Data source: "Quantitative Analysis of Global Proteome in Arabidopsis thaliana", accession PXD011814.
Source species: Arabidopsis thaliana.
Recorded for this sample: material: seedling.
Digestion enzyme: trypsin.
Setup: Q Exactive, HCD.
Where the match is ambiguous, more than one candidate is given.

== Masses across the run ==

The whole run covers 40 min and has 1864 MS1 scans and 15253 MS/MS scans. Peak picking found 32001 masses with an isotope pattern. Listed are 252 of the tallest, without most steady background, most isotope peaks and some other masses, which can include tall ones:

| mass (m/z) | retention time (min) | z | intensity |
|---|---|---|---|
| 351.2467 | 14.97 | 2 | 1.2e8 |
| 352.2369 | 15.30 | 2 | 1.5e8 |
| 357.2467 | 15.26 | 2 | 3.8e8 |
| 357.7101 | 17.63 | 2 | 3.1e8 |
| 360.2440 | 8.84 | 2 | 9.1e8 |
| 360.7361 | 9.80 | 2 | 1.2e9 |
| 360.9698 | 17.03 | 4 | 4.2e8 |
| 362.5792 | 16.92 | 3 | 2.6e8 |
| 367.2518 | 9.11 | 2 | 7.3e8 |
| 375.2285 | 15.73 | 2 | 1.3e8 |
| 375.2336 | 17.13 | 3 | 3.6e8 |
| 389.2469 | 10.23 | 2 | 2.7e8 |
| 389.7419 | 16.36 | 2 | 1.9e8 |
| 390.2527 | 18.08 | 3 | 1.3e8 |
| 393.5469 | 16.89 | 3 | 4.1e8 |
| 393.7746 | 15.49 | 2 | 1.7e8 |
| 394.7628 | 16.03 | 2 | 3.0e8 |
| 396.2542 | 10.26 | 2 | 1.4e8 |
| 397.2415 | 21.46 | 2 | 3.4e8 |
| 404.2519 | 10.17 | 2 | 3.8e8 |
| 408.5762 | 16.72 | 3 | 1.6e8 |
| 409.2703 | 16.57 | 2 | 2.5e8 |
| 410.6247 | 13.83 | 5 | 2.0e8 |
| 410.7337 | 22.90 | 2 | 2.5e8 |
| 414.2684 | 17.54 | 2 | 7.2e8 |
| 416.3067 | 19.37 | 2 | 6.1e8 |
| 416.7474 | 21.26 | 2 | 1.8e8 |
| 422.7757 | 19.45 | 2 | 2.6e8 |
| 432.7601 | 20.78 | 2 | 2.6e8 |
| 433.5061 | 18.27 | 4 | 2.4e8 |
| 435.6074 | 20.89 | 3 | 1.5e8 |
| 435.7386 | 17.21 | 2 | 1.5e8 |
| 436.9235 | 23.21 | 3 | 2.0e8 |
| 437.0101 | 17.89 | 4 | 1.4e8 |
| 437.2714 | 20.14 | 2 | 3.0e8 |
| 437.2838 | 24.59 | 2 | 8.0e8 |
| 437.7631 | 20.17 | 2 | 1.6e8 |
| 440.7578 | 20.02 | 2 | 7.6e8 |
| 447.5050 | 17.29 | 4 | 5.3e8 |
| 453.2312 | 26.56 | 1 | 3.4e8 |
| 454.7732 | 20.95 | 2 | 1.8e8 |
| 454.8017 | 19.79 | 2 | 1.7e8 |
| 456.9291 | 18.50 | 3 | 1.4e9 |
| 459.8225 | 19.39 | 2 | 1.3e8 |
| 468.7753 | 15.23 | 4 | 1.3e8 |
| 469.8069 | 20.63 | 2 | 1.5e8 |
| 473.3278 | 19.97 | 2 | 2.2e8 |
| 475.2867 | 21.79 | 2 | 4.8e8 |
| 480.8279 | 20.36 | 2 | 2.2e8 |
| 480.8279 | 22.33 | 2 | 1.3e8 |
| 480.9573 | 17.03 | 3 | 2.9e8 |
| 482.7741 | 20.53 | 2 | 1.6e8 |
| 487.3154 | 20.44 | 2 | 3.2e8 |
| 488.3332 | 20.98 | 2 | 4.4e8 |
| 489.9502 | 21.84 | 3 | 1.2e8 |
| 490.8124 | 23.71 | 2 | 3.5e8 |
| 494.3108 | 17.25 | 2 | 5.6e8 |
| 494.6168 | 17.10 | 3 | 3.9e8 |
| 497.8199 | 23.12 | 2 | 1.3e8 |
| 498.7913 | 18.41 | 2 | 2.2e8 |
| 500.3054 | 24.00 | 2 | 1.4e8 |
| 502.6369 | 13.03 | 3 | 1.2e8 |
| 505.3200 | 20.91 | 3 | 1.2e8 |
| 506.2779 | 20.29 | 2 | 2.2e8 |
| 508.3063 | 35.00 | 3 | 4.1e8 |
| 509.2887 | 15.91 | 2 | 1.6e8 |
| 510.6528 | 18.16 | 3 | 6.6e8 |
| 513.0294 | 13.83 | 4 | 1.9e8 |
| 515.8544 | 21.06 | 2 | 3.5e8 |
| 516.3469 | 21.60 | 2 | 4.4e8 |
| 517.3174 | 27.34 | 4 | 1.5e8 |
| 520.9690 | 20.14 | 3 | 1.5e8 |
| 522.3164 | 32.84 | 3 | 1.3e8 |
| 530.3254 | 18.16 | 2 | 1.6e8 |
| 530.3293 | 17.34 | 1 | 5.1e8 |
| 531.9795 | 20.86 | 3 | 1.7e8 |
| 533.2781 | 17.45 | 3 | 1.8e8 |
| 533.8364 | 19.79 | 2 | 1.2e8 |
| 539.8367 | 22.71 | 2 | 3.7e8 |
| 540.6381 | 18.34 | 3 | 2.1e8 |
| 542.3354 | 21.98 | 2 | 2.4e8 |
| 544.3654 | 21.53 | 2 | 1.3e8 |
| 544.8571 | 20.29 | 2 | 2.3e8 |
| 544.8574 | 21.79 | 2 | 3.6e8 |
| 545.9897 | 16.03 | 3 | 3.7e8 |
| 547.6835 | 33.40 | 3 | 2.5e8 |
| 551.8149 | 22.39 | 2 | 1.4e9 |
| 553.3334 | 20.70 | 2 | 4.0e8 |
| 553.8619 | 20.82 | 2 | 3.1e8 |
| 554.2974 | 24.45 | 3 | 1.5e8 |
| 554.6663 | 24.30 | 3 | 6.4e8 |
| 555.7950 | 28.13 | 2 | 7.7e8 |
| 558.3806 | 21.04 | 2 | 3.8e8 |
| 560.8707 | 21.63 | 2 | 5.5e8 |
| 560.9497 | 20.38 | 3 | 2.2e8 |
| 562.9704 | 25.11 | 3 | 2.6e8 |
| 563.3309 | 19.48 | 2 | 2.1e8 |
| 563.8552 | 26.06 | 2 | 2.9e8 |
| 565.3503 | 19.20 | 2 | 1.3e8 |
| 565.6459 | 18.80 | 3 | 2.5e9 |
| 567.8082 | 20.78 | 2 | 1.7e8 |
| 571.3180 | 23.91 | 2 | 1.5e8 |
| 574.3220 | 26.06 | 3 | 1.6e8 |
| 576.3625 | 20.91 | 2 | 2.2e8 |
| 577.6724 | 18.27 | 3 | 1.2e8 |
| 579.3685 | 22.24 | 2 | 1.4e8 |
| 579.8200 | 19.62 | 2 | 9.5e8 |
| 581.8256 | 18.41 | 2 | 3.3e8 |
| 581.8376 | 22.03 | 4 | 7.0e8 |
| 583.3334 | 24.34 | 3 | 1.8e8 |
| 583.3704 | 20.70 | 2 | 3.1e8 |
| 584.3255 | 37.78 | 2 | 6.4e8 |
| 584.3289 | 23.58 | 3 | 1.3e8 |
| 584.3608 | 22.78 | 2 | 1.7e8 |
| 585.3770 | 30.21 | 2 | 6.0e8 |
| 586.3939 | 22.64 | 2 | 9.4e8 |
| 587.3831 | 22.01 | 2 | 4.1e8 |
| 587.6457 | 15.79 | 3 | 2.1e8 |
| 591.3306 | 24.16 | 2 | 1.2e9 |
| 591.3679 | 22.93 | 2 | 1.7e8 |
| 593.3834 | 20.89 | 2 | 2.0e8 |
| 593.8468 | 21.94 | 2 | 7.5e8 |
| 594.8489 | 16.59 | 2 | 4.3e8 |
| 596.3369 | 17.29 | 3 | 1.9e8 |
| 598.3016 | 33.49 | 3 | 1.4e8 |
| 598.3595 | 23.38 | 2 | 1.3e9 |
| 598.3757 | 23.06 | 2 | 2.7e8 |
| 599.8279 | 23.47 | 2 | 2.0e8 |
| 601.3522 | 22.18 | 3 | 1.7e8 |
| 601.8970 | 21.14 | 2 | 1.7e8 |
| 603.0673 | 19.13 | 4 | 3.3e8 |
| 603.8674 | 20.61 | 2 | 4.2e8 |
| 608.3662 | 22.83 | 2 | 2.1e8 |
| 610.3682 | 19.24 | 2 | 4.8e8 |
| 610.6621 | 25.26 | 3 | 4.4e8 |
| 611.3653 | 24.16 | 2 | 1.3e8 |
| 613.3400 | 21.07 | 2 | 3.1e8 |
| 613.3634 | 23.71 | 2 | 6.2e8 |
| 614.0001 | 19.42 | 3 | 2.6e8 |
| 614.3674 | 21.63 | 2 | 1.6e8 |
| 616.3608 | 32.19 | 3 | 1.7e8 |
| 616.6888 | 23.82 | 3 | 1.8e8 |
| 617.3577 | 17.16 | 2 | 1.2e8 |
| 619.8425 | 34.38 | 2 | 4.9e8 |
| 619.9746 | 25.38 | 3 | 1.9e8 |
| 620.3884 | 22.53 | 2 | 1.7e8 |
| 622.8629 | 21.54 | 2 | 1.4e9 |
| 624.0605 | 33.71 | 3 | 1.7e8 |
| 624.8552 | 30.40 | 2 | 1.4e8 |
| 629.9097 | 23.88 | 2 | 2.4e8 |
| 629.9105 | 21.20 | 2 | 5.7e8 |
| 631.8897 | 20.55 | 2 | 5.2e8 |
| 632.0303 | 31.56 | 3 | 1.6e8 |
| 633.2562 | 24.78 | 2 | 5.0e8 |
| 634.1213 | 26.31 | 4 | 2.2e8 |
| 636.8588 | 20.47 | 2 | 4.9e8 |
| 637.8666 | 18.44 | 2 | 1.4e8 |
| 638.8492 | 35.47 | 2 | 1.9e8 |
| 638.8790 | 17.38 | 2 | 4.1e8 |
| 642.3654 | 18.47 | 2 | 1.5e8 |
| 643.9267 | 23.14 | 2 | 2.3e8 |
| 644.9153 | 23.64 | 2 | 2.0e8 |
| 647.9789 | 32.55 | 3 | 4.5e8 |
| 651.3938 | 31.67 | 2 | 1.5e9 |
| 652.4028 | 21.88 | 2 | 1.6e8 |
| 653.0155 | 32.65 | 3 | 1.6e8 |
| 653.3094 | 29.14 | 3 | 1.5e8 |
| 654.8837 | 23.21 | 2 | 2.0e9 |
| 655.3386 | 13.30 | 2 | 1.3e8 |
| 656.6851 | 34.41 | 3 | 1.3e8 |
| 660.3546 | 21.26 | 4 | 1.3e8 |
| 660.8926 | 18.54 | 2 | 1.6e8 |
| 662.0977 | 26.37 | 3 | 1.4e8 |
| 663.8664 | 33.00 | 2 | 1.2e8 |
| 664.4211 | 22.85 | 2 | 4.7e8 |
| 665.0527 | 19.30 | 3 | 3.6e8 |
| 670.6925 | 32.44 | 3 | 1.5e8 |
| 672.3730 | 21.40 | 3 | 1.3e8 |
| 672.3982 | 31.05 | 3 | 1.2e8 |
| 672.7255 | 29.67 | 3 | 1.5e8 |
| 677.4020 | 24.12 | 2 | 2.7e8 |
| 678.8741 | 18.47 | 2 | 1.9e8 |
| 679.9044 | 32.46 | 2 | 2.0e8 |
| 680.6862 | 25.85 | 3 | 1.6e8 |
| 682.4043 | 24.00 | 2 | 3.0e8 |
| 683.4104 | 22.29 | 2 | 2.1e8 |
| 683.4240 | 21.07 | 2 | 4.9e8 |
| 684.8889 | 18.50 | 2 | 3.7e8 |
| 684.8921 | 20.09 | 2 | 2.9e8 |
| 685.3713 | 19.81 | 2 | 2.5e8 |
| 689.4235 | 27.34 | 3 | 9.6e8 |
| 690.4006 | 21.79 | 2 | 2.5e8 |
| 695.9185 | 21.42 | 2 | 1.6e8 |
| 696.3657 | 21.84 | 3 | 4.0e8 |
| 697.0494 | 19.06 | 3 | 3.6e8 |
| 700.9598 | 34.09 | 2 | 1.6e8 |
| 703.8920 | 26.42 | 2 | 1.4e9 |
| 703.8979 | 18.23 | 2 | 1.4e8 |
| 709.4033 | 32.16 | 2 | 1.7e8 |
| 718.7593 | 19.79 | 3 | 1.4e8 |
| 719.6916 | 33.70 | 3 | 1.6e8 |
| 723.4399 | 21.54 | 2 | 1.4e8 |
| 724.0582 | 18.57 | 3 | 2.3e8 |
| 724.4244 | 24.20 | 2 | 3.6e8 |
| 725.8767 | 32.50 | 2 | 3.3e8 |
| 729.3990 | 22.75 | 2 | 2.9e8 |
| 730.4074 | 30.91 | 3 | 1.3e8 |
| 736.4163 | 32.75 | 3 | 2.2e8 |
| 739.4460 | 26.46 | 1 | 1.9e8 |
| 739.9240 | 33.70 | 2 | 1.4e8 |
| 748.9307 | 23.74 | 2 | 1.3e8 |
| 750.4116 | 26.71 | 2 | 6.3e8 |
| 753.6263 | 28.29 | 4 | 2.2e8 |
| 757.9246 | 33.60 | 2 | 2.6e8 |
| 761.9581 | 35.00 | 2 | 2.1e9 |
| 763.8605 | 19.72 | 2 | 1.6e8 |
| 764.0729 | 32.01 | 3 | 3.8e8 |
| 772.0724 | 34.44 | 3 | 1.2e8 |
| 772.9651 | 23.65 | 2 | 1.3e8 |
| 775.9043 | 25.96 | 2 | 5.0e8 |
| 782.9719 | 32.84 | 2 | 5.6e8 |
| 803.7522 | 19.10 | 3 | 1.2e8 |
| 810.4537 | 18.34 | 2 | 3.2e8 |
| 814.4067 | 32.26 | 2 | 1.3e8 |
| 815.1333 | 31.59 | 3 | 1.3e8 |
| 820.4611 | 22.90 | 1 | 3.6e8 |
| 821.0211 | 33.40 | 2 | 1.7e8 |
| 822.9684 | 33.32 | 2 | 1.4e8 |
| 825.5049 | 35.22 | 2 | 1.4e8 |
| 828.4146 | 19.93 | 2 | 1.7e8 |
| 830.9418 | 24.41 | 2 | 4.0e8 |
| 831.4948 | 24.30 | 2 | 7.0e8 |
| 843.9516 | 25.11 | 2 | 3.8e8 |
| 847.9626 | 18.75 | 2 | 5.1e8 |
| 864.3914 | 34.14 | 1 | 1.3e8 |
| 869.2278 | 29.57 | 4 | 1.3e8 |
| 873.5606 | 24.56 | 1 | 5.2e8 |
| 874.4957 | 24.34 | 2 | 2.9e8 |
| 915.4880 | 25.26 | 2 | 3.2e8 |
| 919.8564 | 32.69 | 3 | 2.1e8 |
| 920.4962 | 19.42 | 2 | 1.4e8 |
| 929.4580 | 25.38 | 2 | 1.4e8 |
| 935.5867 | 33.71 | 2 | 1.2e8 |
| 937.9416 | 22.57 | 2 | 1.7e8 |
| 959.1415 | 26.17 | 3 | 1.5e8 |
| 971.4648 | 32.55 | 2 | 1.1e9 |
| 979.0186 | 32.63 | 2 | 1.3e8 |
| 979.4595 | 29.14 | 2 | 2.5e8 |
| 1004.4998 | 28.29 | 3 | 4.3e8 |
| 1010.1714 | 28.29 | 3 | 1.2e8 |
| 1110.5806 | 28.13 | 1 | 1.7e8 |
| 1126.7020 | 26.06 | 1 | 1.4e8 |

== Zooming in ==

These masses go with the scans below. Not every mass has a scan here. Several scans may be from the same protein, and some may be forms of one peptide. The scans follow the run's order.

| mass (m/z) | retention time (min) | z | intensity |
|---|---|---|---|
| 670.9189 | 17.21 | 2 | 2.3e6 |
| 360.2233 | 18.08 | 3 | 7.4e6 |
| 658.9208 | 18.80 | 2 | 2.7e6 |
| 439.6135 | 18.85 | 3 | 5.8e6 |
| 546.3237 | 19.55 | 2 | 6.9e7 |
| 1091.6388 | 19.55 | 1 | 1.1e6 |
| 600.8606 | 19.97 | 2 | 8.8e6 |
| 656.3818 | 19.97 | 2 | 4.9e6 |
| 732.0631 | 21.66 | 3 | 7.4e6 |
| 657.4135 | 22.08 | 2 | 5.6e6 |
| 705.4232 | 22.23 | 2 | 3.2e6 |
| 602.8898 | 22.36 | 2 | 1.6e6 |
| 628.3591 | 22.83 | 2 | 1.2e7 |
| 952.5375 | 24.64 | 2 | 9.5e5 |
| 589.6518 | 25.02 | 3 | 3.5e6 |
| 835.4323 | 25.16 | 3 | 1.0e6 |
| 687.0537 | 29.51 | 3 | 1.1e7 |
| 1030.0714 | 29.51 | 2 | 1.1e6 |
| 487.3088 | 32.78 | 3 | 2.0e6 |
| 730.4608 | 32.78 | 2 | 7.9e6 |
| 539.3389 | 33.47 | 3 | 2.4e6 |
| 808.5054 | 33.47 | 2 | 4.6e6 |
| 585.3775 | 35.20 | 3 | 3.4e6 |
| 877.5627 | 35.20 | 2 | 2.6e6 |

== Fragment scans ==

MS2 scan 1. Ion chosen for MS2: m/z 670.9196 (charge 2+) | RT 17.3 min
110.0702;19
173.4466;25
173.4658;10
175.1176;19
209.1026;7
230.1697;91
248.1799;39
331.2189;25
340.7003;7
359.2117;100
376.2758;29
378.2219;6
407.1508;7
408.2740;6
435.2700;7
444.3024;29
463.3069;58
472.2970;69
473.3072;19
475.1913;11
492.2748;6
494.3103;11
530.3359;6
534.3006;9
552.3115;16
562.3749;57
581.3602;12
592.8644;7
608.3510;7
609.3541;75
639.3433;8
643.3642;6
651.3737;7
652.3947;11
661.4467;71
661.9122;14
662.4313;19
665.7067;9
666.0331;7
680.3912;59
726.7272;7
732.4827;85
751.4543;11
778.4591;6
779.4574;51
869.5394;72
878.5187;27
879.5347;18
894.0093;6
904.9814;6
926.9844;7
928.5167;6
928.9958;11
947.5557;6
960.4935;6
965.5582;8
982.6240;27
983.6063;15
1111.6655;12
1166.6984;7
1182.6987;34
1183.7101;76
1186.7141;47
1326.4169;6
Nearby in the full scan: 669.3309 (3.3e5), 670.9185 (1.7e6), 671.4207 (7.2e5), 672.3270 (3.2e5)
Annotation:
376.2758 y1
463.3069 y2
562.3749 y3
661.4467 y4
732.4827 y5
869.5394 y6
435.2700 y6++
982.6240 y7
359.2117 b1
472.2970 b2
609.3541 b3
680.3912 b4
340.7003 b4++
779.4574 b5
878.5187 b6
965.5582 b7
947.5557 b7-H2O
331.2189 a1
444.3024 a2
581.3602 a3
652.3947 a4
661.9122 prec-H2O++
209.1026 int(HA)
110.0702 imm. H
230.1697 intact tag
Match: (+229.16)-EIHAVVSK(+229.16)
Confidence: very high
Source protein: hypothetical protein (AT9943_LOCUS14298, A0A7G2EWY5)

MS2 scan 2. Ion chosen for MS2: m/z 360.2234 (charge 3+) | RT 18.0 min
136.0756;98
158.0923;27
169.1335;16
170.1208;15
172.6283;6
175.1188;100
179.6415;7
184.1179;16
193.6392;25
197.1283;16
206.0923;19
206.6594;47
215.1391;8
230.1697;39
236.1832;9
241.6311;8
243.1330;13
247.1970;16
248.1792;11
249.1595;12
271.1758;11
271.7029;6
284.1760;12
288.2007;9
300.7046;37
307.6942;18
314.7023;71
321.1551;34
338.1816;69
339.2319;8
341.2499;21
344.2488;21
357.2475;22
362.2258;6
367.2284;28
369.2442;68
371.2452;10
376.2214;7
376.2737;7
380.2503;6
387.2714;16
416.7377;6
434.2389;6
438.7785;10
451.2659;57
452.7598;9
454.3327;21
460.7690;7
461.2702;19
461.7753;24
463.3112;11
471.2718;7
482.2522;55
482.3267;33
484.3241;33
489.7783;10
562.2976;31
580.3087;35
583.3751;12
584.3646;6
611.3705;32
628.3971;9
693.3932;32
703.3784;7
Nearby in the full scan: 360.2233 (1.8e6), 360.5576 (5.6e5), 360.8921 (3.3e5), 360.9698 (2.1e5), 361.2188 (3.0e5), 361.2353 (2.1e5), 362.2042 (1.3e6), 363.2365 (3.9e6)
Annotation:
175.1188 y1
288.2007 y2
387.2714 y3
484.3241 y4
367.2284 b1
184.1179 b1++
482.2522 b2
241.6311 b2++
158.0923 y1-NH3
271.1758 y2-NH3
339.2319 a1
230.1697 intact tag
Match: (+229.16)-HDIPVLR
Confidence: very high
Source protein: Vacuolar membrane protease (At5g20655, Q0WVZ7)

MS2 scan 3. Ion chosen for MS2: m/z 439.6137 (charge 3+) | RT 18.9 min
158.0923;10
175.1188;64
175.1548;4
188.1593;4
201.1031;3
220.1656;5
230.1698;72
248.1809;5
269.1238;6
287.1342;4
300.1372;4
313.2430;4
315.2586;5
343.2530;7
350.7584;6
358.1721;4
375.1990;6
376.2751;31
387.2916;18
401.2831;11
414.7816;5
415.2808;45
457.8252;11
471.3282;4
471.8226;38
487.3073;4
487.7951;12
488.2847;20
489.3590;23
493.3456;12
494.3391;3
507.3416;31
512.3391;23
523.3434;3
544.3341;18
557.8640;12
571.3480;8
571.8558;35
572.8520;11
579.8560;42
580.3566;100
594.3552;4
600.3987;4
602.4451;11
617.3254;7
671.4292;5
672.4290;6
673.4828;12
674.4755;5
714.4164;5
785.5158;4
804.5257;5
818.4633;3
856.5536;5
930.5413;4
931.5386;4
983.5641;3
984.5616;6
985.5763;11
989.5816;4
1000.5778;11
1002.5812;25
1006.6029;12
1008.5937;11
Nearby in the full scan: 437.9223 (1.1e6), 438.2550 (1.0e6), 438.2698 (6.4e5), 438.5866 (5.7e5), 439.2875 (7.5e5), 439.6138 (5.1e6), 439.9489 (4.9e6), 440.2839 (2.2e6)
Annotation:
175.1188 y1
375.1990 y3
488.2847 y4
617.3254 y5
487.7951 y6++
343.2530 b1
350.7584 b2++
415.2808 b3++
471.8226 b4++
507.3416 b5++
158.0923 y1-NH3
287.1342 y2-NH3
358.1721 y3-NH3
315.2586 a1
671.4292 int(K(+229.16)ELA)
230.1698 intact tag
Match: (+229.16)-LK(+229.16)ELAER
Confidence: high
Source protein: Delta-1-pyrroline-5-carboxylate dehydrogenase 12A1, mitochondrial (ALDH12A1, Q8VZC3)

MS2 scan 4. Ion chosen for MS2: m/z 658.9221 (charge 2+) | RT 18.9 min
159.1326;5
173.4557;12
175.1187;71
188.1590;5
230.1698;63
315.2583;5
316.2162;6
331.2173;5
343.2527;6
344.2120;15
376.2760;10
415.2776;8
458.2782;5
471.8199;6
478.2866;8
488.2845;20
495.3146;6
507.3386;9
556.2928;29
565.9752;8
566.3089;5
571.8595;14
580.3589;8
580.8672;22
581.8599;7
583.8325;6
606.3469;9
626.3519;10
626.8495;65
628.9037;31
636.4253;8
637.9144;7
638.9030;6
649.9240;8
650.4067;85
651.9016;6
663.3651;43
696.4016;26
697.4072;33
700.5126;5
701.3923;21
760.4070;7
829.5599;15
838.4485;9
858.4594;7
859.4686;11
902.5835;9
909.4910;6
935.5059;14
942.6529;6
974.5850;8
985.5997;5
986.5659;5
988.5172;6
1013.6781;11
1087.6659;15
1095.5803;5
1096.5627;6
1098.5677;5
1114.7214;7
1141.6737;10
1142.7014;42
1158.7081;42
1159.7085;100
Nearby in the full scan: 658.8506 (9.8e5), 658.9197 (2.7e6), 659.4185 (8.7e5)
Same neutral mass as scan 3, in a different charge state and at about the same time. Shared peaks include that scan's b1, b4++, b5++, y1 and y4.
Annotation:
175.1187 y1
488.2845 y4
974.5850 y6
343.2527 b1
700.5126 b2
829.5599 b3
942.6529 b4
471.8199 b4++
1013.6781 b5
507.3386 b5++
1142.7014 b6
571.8595 b6++
315.2583 a1
1114.7214 a6
649.9240 prec-H2O++
650.4067 prec-NH3++
230.1698 intact tag
Match: (+229.16)-LK(+229.16)ELAER
Confidence: high
Source protein: Delta-1-pyrroline-5-carboxylate dehydrogenase 12A1, mitochondrial (ALDH12A1, Q8VZC3)

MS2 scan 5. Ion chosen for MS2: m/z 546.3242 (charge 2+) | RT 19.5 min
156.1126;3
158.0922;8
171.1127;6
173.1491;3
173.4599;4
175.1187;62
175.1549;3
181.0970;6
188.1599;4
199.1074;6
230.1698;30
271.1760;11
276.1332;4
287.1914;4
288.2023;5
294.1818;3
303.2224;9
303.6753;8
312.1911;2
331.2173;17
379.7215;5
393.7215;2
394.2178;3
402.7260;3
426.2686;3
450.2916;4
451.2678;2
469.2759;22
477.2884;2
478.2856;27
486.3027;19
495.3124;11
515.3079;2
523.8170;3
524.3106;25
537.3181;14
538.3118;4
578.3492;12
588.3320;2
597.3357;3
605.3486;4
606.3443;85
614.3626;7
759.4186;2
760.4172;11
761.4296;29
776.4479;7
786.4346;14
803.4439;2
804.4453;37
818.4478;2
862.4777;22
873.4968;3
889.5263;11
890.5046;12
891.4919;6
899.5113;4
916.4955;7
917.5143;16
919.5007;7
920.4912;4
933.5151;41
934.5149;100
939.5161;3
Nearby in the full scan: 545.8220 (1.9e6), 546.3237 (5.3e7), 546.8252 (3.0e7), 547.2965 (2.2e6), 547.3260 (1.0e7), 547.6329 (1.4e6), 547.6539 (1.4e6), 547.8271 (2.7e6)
Annotation:
175.1187 y1
288.2023 y2
486.3027 y4
614.3626 y5
761.4296 y6
331.2173 b1
478.2856 b2
606.3443 b3
804.4453 b5
158.0922 y1-NH3
271.1760 y2-NH3
469.2759 y4-NH3
597.3357 y5-NH3
588.3320 b3-H2O
786.4346 b5-H2O
899.5113 b6-H2O
303.2224 a1
450.2916 a2
578.3492 a3
776.4479 a5
537.3181 prec-H2O++
171.1127 int(PT-CO)
181.0970 int(PT-H2O)
199.1074 int(PT)
276.1332 int(FQ)
294.1818 int(PTI-H2O)
312.1911 int(PTI)
230.1698 intact tag
Match: (+229.16)-TFQPTIR
Confidence: very high
Source protein: Sec-independent protein translocase protein TATB, chloroplastic (TATB, Q9XH75)

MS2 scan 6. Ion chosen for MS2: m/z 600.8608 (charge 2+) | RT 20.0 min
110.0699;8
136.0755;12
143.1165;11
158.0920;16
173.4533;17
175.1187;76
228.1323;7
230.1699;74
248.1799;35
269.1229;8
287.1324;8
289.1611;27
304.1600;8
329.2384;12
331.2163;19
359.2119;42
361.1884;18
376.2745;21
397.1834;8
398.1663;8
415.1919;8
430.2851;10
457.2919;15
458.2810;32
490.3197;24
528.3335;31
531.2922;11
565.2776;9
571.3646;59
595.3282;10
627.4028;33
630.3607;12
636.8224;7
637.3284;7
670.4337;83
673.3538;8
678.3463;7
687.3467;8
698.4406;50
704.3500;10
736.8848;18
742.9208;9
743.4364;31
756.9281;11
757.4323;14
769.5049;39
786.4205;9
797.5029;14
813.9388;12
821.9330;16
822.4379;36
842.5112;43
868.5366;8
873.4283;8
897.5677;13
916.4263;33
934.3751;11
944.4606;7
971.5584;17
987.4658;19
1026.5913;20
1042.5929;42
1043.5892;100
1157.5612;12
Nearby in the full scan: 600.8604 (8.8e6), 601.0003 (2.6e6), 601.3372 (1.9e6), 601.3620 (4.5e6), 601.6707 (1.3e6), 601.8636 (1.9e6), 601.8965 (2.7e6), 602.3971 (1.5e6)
Annotation:
175.1187 y1
304.1600 y2
531.2922 y4
630.3607 y5
743.4364 y6
842.5112 y7
359.2119 b1
458.2810 b2
571.3646 b3
670.4337 b4
769.5049 b5
897.5677 b6
1026.5913 b7
158.0920 y1-NH3
287.1324 y2-NH3
415.1919 y3-NH3
331.2163 a1
430.2851 a2
230.1699 intact tag
Match: (+229.16)-EVLVVQER
Confidence: very high
Source protein: Nudix hydrolase 7 (NUDT7, Q9SU14)
Probably mixed in: (+229.16)-VQAVAVAPDRFENR/3 at m/z 601.00, with y2 289.1611, b3 528.3335, b4 627.4028, b5 698.4406, b6 797.5029

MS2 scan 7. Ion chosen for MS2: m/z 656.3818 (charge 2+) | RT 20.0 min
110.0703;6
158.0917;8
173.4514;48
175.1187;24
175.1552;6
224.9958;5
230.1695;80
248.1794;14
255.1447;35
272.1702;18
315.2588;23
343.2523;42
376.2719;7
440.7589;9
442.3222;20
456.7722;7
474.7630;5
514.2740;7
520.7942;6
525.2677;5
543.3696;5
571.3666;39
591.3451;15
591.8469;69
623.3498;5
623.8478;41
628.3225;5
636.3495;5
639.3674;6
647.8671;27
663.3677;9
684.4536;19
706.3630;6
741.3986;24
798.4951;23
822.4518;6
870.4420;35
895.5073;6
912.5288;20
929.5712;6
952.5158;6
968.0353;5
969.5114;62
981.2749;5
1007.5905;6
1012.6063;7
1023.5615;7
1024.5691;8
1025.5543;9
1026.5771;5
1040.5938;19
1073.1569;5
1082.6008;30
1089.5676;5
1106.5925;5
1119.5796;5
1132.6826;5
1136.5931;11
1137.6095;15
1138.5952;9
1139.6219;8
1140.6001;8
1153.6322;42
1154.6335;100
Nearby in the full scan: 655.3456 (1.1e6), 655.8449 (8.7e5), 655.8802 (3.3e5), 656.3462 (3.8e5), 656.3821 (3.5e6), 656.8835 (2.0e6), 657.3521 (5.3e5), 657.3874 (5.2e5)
Annotation:
175.1187 y1
272.1702 y2
514.2740 y4
628.3225 y5
741.3986 y6
870.4420 y7
969.5114 y8
343.2523 b1
442.3222 b2
571.3666 b3
684.4536 b4
798.4951 b5
912.5288 b6
1040.5938 b7
158.0917 y1-NH3
255.1447 y2-NH3
895.5073 b6-NH3
1023.5615 b7-NH3
315.2588 a1
543.3696 a3
647.8671 prec-NH3++
230.1695 intact tag
1024.5691 b7-NH3 M+1
Match: (+229.16)-LVEINNQPR
Confidence: very high
Source protein: Nicotinate phosphoribosyltransferase 1 (NAPRT1, Q8RWM2) (or a close relative)

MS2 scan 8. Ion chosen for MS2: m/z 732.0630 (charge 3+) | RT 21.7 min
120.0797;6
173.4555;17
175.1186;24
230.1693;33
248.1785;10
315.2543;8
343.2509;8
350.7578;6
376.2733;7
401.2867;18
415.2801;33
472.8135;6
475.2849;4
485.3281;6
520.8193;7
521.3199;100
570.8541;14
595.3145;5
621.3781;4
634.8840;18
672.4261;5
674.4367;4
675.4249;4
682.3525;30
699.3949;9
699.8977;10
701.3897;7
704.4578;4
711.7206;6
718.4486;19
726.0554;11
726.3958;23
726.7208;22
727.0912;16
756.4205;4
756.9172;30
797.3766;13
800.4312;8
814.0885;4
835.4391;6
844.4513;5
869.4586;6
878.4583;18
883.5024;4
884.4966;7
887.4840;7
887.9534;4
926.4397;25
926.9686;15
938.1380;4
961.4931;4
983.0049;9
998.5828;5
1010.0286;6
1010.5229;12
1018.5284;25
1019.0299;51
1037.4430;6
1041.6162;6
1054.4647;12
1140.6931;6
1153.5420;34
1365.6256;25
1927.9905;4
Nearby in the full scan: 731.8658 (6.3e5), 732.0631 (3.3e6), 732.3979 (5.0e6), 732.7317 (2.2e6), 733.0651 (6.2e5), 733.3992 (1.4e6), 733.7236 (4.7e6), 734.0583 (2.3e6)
Annotation:
175.1186 y1
595.3145 y5
682.3525 y6
797.3766 y7
1054.4647 y9
1153.5420 y10
1365.6256 y12
343.2509 b1
350.7578 b2++
415.2801 b3++
1041.6162 b5
521.3199 b5++
1140.6931 b6
570.8541 b6++
634.8840 b7++
699.3949 b8++
756.9172 b9++
800.4312 b10++
1010.5229 b14++
1037.4430 y9-NH3
835.4391 b11-NH3++
878.4583 b12-H2O++
315.2543 a1
726.0554 prec-H2O+++
726.3958 prec-NH3+++
120.0797 imm. F
230.1693 intact tag
699.8977 b8++ M+1
Match: (+229.16)-IK(+229.16)EPDVQEDSSSFVR
Confidence: very high
Source protein: Nodulin/glutamine synthase-like protein (NODGS, F4J9A0)

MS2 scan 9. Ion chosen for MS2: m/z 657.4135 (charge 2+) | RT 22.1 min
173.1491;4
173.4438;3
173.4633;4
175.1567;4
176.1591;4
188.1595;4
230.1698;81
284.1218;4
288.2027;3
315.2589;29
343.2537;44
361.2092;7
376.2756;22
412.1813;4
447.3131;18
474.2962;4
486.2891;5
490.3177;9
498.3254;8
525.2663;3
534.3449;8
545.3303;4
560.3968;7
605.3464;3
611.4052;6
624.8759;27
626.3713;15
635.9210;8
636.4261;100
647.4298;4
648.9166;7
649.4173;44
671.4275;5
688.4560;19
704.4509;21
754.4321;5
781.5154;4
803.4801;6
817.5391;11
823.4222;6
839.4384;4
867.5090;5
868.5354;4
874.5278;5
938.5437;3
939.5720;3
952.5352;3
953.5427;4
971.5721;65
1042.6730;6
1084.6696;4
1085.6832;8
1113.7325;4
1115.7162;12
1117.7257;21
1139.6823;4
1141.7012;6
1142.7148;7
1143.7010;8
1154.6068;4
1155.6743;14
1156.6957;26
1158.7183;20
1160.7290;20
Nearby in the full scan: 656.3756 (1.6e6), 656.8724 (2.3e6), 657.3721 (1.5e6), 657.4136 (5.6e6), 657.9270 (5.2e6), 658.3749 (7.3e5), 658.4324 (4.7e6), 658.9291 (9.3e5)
Annotation:
376.2756 y1
447.3131 y2
560.3968 y3
688.4560 y4
803.4801 y5
874.5278 y6
971.5721 y7
486.2891 y7++
343.2537 b1
626.3713 b4
754.4321 b5
867.5090 b6
938.5437 b7
671.4275 y4-NH3
315.2589 a1
284.1218 int(PAD)
412.1813 int(PADQ)
525.2663 int(PADQL)
230.1698 intact tag
Match: (+229.16)-LPADQLAK(+229.16)
Confidence: very high
Source protein: Threonine dehydratase biosynthetic, chloroplastic (OMR1, Q9ZSS6)

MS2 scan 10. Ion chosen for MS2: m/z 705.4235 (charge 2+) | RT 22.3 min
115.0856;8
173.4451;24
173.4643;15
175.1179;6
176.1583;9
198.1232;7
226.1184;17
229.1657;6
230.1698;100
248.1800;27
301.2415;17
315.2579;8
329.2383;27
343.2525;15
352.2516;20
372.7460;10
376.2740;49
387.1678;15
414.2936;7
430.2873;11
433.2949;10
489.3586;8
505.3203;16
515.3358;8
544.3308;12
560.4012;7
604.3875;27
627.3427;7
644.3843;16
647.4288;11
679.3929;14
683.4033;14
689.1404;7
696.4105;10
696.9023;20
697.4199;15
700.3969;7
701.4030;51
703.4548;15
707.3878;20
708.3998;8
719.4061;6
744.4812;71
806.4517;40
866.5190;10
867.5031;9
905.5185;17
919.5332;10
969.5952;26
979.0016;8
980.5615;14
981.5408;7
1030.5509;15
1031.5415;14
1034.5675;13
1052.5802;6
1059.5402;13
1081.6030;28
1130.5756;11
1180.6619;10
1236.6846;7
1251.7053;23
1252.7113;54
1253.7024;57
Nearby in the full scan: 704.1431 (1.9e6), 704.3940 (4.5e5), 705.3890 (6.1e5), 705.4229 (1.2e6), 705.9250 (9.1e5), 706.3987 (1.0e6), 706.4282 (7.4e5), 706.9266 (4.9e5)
Annotation:
376.2740 y1
505.3203 y2
604.3875 y3
703.4548 y4
866.5190 y5
980.5615 y6
1081.6030 y7
329.2383 b1
430.2873 b2
544.3308 b3
707.3878 b4
806.4517 b5
905.5185 b6
1034.5675 b7
301.2415 a1
679.3929 a4
696.4105 prec-H2O++
696.9023 prec-NH3++
230.1698 intact tag
Match: (+229.16)-VTNYVVEK(+229.16)
Confidence: very high
Source protein: hypothetical protein (AXX17_At3g04570, A0A384LLQ1)

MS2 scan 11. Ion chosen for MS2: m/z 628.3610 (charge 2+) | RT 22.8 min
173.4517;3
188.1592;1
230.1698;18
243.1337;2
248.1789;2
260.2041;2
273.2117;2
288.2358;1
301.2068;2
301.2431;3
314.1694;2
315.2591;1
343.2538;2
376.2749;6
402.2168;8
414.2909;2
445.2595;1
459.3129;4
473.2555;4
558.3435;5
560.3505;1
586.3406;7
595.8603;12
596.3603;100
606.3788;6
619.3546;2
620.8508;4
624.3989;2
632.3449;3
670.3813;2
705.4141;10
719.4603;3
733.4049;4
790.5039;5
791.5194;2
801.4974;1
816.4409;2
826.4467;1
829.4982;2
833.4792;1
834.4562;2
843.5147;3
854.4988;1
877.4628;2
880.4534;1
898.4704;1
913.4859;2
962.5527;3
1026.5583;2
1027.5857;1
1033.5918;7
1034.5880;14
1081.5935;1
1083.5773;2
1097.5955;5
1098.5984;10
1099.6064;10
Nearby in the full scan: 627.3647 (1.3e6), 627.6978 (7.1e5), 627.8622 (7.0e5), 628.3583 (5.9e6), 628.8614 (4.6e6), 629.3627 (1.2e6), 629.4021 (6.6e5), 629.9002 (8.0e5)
Annotation:
376.2749 y1
670.3813 y3
854.4988 y5
402.2168 b2
473.2555 b3
586.3406 b4
733.4049 b5
880.4534 b6
459.3129 y2-CH4SO
606.3788 y3-CH4SO
719.4603 y4-CH4SO
790.5039 y5-CH4SO
816.4409 b6-CH4SO
445.2595 a3
558.3435 a4
705.4141 a5
596.3603 prec-CH4SO++
619.3546 prec-H2O++
230.1698 intact tag
Match: (+229.16)-GDAIFM(+15.99)K(+229.16)
Confidence: high
Source protein: Flavone 3'-O-methyltransferase 1 (OMT1, Q9FK25)

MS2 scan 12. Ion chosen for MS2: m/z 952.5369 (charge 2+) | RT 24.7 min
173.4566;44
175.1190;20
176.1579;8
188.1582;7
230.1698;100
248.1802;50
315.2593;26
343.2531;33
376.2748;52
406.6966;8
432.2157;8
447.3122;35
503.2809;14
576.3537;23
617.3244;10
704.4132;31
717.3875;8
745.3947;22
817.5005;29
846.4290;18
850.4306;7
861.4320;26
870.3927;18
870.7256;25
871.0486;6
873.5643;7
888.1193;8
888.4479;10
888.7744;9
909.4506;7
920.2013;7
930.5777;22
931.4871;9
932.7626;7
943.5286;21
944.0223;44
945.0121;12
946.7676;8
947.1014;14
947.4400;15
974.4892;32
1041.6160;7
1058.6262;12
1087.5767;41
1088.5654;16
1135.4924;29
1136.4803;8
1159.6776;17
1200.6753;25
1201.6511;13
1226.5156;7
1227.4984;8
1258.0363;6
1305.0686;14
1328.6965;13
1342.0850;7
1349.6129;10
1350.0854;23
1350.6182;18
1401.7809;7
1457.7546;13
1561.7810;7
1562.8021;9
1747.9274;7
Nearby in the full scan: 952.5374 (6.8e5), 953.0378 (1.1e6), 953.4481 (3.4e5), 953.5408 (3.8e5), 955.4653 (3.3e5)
Annotation:
376.2748 y1
447.3122 y2
576.3537 y3
704.4132 y4
817.5005 y5
930.5777 y6
1058.6262 y7
1159.6776 y8
1401.7809 y10
343.2531 b1
503.2809 b2
617.3244 b3
745.3947 b4
846.4290 b5
974.4892 b6
1087.5767 b7
1200.6753 b8
1328.6965 b9
1457.7546 b10
1041.6160 y7-NH3
315.2593 a1
717.3875 a4
943.5286 prec-H2O++
944.0223 prec-NH3++
230.1698 intact tag
Match: (+229.16)-IC(+57.02)NQTQLLQEAK(+229.16)
Confidence: very high
Source protein: hypothetical protein (AT9943_LOCUS23186, A0A7G2FN03)

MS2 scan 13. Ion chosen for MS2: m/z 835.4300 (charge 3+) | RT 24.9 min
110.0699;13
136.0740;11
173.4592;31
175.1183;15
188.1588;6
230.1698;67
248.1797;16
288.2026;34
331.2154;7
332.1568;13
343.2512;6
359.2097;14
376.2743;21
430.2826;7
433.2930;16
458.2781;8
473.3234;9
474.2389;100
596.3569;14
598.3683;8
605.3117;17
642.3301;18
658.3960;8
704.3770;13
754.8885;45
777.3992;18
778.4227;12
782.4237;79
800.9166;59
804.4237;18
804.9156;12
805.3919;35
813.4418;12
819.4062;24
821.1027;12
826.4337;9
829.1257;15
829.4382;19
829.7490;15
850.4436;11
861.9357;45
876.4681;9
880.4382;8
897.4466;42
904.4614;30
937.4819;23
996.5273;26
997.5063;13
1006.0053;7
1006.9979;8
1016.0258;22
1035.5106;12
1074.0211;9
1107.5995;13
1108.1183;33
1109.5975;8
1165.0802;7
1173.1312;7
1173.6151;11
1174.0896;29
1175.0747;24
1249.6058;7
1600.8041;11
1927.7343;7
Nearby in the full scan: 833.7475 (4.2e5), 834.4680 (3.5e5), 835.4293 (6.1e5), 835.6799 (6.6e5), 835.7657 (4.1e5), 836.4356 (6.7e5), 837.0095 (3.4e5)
Annotation: none made
Match: unassigned

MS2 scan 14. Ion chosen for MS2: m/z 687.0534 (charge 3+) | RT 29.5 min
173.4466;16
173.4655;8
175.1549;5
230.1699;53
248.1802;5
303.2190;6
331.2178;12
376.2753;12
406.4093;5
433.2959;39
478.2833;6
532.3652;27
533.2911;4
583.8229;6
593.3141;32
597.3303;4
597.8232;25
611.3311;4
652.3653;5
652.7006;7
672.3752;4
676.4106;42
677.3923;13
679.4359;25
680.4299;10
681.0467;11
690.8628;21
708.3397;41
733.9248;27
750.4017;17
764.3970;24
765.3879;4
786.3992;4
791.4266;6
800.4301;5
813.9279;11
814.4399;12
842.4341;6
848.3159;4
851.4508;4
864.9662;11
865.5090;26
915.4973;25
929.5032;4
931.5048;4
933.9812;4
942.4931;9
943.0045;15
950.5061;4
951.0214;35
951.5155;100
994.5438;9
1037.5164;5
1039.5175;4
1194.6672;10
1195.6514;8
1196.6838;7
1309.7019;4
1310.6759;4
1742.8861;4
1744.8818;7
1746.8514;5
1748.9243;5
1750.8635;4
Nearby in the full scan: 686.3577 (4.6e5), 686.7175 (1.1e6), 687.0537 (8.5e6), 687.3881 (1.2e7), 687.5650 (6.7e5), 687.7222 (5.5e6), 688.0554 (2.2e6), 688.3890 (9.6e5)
Annotation:
376.2753 y1
433.2959 y2
532.3652 y3
679.4359 y4
865.5090 y5
994.5438 y6
676.4106 y7++
733.9248 y8++
791.4266 y9++
864.9662 y10++
331.2178 b1
478.2833 b2
593.3141 b3
708.3397 b4
597.8232 b6++
690.8628 b7++
764.3970 b8++
813.9279 b9++
842.4341 b10++
303.2190 a1
681.0467 prec-H2O+++
230.1699 intact tag
Match: (+229.16)-TFDDK(+229.16)EWFVGK(+229.16)
Confidence: very high
Source protein: Polyadenylate-binding protein 8 (PAB8, Q9FXA2)

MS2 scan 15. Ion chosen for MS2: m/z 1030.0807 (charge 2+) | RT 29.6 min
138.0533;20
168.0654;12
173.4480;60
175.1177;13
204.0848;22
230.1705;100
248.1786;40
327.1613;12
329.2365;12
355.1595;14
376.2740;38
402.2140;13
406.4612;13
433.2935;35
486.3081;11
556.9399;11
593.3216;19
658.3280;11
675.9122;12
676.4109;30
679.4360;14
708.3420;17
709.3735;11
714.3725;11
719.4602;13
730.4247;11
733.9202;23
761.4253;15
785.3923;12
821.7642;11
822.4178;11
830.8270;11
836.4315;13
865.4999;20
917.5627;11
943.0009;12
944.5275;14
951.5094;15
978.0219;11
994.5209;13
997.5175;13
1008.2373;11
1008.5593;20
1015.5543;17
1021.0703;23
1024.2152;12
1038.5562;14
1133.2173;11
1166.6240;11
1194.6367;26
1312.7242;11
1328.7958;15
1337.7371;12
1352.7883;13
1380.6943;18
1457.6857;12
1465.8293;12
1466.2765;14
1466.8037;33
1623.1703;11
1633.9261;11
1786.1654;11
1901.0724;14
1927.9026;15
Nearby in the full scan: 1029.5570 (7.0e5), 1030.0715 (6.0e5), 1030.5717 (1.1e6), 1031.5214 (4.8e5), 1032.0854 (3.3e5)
The same neutral mass as scan 14, at another charge and at about the same time. Recurring here: that scan's b3, b4, y1, y2, y4, y5, y7++ and y8++.
Annotation:
376.2740 y1
433.2935 y2
679.4360 y4
865.4999 y5
676.4109 y7++
733.9202 y8++
593.3216 b3
708.3420 b4
1194.6367 b6
1380.6943 b7
1021.0703 prec-H2O++
230.1705 intact tag
Match: (+229.16)-TFDDK(+229.16)EWFVGK(+229.16)
Confidence: high
Source protein: Polyadenylate-binding protein 8 (PAB8, Q9FXA2)

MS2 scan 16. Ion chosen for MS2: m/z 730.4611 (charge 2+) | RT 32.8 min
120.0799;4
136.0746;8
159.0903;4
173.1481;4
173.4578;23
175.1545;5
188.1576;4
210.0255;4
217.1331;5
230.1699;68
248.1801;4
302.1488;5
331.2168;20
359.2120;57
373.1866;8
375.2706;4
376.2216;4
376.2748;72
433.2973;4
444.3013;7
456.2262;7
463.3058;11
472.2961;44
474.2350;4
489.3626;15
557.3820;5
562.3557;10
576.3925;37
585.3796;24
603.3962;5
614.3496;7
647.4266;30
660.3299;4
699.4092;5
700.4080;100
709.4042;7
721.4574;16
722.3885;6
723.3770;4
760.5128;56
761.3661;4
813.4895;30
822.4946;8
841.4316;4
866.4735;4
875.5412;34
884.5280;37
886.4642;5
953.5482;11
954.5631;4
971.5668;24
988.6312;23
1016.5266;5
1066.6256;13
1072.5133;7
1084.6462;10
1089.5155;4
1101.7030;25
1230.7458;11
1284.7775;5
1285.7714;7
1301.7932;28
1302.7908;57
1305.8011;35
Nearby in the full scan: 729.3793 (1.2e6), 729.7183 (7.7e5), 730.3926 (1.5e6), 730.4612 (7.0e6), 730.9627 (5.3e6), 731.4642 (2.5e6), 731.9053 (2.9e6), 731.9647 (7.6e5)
Annotation:
376.2748 y1
489.3626 y2
576.3925 y3
647.4266 y4
760.5128 y5
875.5412 y6
988.6312 y7
1101.7030 y8
359.2120 b1
472.2961 b2
585.3796 b3
700.4080 b4
813.4895 b5
884.5280 b6
971.5668 b7
1084.6462 b8
953.5482 b7-H2O
1066.6256 b8-H2O
331.2168 a1
444.3013 a2
557.3820 a3
721.4574 prec-H2O++
230.1699 intact tag
Match: (+229.16)-ELLDLASIK(+229.16)
Confidence: very high
Source protein: Nodulin/glutamine synthase-like protein (NODGS, F4J9A0)

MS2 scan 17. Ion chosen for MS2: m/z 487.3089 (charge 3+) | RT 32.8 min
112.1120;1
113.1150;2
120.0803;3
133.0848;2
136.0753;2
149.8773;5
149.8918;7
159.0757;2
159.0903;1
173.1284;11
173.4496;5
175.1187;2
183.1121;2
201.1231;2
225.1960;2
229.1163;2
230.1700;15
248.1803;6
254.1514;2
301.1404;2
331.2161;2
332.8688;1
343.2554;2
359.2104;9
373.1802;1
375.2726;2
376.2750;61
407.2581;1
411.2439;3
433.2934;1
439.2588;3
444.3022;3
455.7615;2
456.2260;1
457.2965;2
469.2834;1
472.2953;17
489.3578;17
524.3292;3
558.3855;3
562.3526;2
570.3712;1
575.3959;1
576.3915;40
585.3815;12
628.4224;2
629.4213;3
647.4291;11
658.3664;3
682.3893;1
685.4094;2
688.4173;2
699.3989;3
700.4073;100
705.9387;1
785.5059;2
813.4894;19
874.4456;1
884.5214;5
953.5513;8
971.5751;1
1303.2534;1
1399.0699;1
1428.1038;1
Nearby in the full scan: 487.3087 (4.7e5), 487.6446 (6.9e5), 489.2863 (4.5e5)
The same neutral mass as scan 16, in a different charge state and at about the same time. Shared peaks include that scan's b3, b4, b5, b6, y1, y2, y3 and y4.
Annotation:
376.2750 y1
489.3578 y2
576.3915 y3
647.4291 y4
359.2104 b1
472.2953 b2
585.3815 b3
700.4073 b4
813.4894 b5
884.5214 b6
558.3855 y3-H2O
629.4213 y4-H2O
682.3893 b4-H2O
953.5513 b7-H2O
331.2161 a1
444.3022 a2
159.0757 int(AS)
173.1284 int(SI-CO)
183.1121 int(SI-H2O)
201.1231 int(SI)
229.1163 int(LD)
230.1700 intact tag
Match: (+229.16)-ELLDLASIK(+229.16)
Confidence: very high
Source protein: Nodulin/glutamine synthase-like protein (NODGS, F4J9A0)

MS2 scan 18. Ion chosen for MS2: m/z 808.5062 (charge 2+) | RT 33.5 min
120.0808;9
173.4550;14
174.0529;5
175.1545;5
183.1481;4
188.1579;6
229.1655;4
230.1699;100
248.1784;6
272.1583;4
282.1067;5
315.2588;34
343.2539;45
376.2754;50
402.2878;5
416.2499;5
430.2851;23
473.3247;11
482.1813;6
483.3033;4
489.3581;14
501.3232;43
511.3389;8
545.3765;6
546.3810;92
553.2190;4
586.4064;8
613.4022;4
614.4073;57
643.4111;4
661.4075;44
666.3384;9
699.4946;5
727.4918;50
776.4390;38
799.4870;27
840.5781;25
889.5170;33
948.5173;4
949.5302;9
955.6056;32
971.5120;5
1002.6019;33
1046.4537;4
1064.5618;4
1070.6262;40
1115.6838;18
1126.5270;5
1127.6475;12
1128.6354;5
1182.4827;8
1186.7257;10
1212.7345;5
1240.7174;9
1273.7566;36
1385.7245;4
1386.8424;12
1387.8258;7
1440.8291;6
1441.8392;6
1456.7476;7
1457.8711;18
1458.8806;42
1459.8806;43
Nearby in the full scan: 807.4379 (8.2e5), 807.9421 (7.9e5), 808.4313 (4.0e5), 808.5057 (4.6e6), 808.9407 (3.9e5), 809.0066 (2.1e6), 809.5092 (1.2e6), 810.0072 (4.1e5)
Annotation:
376.2754 y1
489.3581 y2
546.3810 y3
661.4075 y4
776.4390 y5
889.5170 y6
1002.6019 y7
1115.6838 y8
1186.7257 y9
1273.7566 y10
343.2539 b1
430.2851 b2
501.3232 b3
614.4073 b4
727.4918 b5
840.5781 b6
955.6056 b7
1070.6262 b8
1127.6475 b9
315.2588 a1
402.2878 a2
473.3247 a3
699.4946 a5
272.1583 int(SAL)
230.1699 intact tag
Match: (+229.16)-ISALLIDDGLK(+229.16)
Confidence: very high
Source protein: Nodulin/glutamine synthase-like protein (NODGS, F4J9A0)

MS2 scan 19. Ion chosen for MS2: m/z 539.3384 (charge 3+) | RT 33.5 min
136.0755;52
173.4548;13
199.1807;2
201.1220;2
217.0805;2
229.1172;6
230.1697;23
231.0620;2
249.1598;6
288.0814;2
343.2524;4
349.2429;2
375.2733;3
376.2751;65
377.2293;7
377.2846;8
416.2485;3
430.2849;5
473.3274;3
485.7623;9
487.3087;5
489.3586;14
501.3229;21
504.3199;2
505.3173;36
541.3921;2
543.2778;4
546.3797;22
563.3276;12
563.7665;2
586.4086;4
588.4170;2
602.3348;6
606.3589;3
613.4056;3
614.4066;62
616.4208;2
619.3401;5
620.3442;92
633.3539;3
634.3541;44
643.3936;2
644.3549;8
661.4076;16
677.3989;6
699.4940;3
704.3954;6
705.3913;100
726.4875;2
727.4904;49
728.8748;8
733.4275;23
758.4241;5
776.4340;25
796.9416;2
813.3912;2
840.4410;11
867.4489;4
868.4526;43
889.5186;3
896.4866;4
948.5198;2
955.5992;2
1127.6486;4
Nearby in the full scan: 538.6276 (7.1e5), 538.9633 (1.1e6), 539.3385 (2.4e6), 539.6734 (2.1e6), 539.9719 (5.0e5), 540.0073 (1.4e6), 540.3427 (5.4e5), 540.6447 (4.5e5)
The same neutral mass as scan 18, in a different charge state and at about the same time. The peaks in common include that scan's b7, b9, y1, y2, y3, y4, y5 and y6.
Annotation:
376.2751 y1
489.3586 y2
546.3797 y3
661.4076 y4
776.4340 y5
889.5186 y6
343.2524 b1
430.2849 b2
501.3229 b3
614.4066 b4
727.4904 b5
955.5992 b7
1127.6486 b9
643.3936 y4-H2O
758.4241 y5-H2O
473.3274 a3
586.4086 a4
699.4940 a5
288.0814 int(DDG)
230.1697 intact tag
Match: (+229.16)-ISALLIDDGLK(+229.16)
Confidence: very high
Source protein: Nodulin/glutamine synthase-like protein (NODGS, F4J9A0)

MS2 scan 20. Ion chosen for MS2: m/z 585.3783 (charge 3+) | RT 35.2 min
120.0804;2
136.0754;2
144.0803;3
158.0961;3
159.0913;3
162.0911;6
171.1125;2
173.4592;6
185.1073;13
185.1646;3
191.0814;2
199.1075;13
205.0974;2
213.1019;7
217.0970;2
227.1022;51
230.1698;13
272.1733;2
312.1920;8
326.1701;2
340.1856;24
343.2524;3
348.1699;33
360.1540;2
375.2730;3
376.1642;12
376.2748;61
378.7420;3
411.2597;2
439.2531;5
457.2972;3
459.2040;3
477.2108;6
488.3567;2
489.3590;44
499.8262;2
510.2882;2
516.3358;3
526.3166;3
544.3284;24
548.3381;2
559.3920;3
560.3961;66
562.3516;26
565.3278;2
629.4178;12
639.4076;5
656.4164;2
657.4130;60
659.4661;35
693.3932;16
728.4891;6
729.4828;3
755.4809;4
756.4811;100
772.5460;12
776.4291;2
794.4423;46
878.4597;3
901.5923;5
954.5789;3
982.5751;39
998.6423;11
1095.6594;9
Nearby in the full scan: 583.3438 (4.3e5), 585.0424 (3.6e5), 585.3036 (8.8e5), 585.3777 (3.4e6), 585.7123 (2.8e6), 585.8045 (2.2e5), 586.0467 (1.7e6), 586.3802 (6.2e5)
Annotation:
376.2748 y1
489.3590 y2
560.3961 y3
659.4661 y4
772.5460 y5
901.5923 y6
998.6423 y7
499.8262 y7++
343.2524 b1
457.2972 b2
544.3284 b3
657.4130 b4
756.4811 b5
982.5751 b7
1095.6594 b8
526.3166 b3-H2O
639.4076 b4-H2O
516.3358 a3
629.4178 a4
728.4891 a5
954.5789 a7
171.1125 int(VA)
199.1075 int(PE-CO)
227.1022 int(PE)
326.1701 int(VPE)
340.1856 int(PEI)
439.2531 int(LVPE)
510.2882 int(PEIVA)
230.1698 intact tag
Match: (+229.16)-LNSLVPEIVALK(+229.16)
Confidence: very high
Source protein: Nodulin/glutamine synthase-like protein (NODGS, F4J9A0)

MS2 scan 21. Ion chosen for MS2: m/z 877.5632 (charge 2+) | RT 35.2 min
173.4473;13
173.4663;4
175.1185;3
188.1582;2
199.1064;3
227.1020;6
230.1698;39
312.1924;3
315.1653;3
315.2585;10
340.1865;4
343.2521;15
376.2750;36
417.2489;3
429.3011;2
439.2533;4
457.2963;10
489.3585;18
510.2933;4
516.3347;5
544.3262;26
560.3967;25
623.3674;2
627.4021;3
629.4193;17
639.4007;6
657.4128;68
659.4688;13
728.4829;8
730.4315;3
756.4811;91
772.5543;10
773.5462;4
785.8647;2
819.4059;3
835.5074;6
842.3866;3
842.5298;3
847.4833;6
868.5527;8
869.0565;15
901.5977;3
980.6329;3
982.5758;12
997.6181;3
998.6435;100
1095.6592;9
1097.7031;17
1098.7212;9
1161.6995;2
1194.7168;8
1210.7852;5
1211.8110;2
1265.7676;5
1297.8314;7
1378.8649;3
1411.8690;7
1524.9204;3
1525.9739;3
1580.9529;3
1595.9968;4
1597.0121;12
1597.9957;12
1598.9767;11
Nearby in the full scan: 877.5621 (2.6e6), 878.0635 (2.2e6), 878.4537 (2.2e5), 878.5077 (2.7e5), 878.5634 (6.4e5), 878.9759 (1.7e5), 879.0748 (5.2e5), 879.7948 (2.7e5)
Same neutral mass as scan 20, at another charge and at about the same time. Recurring here: that scan's b8, y1, y2, y3, y4, y5, y6 and y7.
Annotation:
376.2750 y1
489.3585 y2
560.3967 y3
659.4688 y4
772.5543 y5
901.5977 y6
998.6435 y7
1097.7031 y8
1210.7852 y9
1297.8314 y10
1411.8690 y11
343.2521 b1
457.2963 b2
544.3262 b3
657.4128 b4
756.4811 b5
982.5758 b7
1095.6592 b8
1194.7168 b9
1265.7676 b10
1378.8649 b11
980.6329 y7-H2O
639.4007 b4-H2O
315.2585 a1
429.3011 a2
516.3347 a3
629.4193 a4
728.4829 a5
868.5527 prec-H2O++
869.0565 prec-NH3++
199.1064 int(PE-CO)
227.1020 int(PE)
315.1653 int(NSL)
340.1865 int(PEI)
439.2533 int(LVPE)
510.2933 int(PEIVA)
230.1698 intact tag
Match: (+229.16)-LNSLVPEIVALK(+229.16)
Confidence: very high
Source protein: Nodulin/glutamine synthase-like protein (NODGS, F4J9A0)

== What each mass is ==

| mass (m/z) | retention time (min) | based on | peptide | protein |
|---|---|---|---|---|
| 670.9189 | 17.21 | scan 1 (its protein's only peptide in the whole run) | (+229.16)-EIHAVVSK(+229.16) | hypothetical protein (A0A7G2EWY5) (rests on one peptide) |
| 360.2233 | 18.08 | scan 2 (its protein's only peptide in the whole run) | (+229.16)-HDIPVLR | Vacuolar membrane protease (Q0WVZ7) (rests on one peptide) |
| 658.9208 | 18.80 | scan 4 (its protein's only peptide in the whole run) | (+229.16)-LK(+229.16)ELAER | ALDH12A1 (rests on one peptide) |
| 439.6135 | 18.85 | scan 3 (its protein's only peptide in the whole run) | (+229.16)-LK(+229.16)ELAER | ALDH12A1 (rests on one peptide) |
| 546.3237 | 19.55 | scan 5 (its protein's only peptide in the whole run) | (+229.16)-TFQPTIR | TATB (rests on one peptide) |
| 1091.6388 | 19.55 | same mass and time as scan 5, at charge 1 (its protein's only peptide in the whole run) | (+229.16)-TFQPTIR | TATB (rests on one peptide) |
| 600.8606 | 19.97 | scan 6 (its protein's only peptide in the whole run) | (+229.16)-EVLVVQER | NUDT7 (rests on one peptide) |
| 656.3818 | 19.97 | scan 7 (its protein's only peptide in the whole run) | (+229.16)-LVEINNQPR | NAPRT1 (or a close relative) (rests on one peptide) |
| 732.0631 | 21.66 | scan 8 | (+229.16)-IK(+229.16)EPDVQEDSSSFVR | NODGS |
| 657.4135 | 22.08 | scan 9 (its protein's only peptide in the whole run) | (+229.16)-LPADQLAK(+229.16) | OMR1 (rests on one peptide) |
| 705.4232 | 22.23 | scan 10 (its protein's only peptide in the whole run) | (+229.16)-VTNYVVEK(+229.16) | hypothetical protein (A0A384LLQ1) (rests on one peptide) |
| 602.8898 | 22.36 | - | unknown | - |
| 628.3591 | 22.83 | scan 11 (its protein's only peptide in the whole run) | (+229.16)-GDAIFM(+15.99)K(+229.16) | OMT1 (rests on one peptide) |
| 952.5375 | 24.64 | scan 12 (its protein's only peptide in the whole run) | (+229.16)-IC(+57.02)NQTQLLQEAK(+229.16) | hypothetical protein (A0A7G2FN03) (rests on one peptide) |
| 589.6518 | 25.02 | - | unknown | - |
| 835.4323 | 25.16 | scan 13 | unknown | - |
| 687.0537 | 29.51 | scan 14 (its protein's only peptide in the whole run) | (+229.16)-TFDDK(+229.16)EWFVGK(+229.16) | PAB8 (rests on one peptide) |
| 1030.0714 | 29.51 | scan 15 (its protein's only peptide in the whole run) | (+229.16)-TFDDK(+229.16)EWFVGK(+229.16) | PAB8 (rests on one peptide) |
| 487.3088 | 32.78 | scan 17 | (+229.16)-ELLDLASIK(+229.16) | NODGS |
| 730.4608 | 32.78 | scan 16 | (+229.16)-ELLDLASIK(+229.16) | NODGS |
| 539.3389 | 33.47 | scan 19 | (+229.16)-ISALLIDDGLK(+229.16) | NODGS |
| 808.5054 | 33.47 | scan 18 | (+229.16)-ISALLIDDGLK(+229.16) | NODGS |
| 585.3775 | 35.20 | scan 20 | (+229.16)-LNSLVPEIVALK(+229.16) | NODGS |
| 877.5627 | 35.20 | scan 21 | (+229.16)-LNSLVPEIVALK(+229.16) | NODGS |

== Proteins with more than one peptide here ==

- Scans 8, 16, 17, 18, 19, 20 and 21: 4 peptides of Nodulin/glutamine synthase-like protein (NODGS, F4J9A0). These scans cover residues 95-105, 169-180, 320-328 and 409-423 of its 852 residues.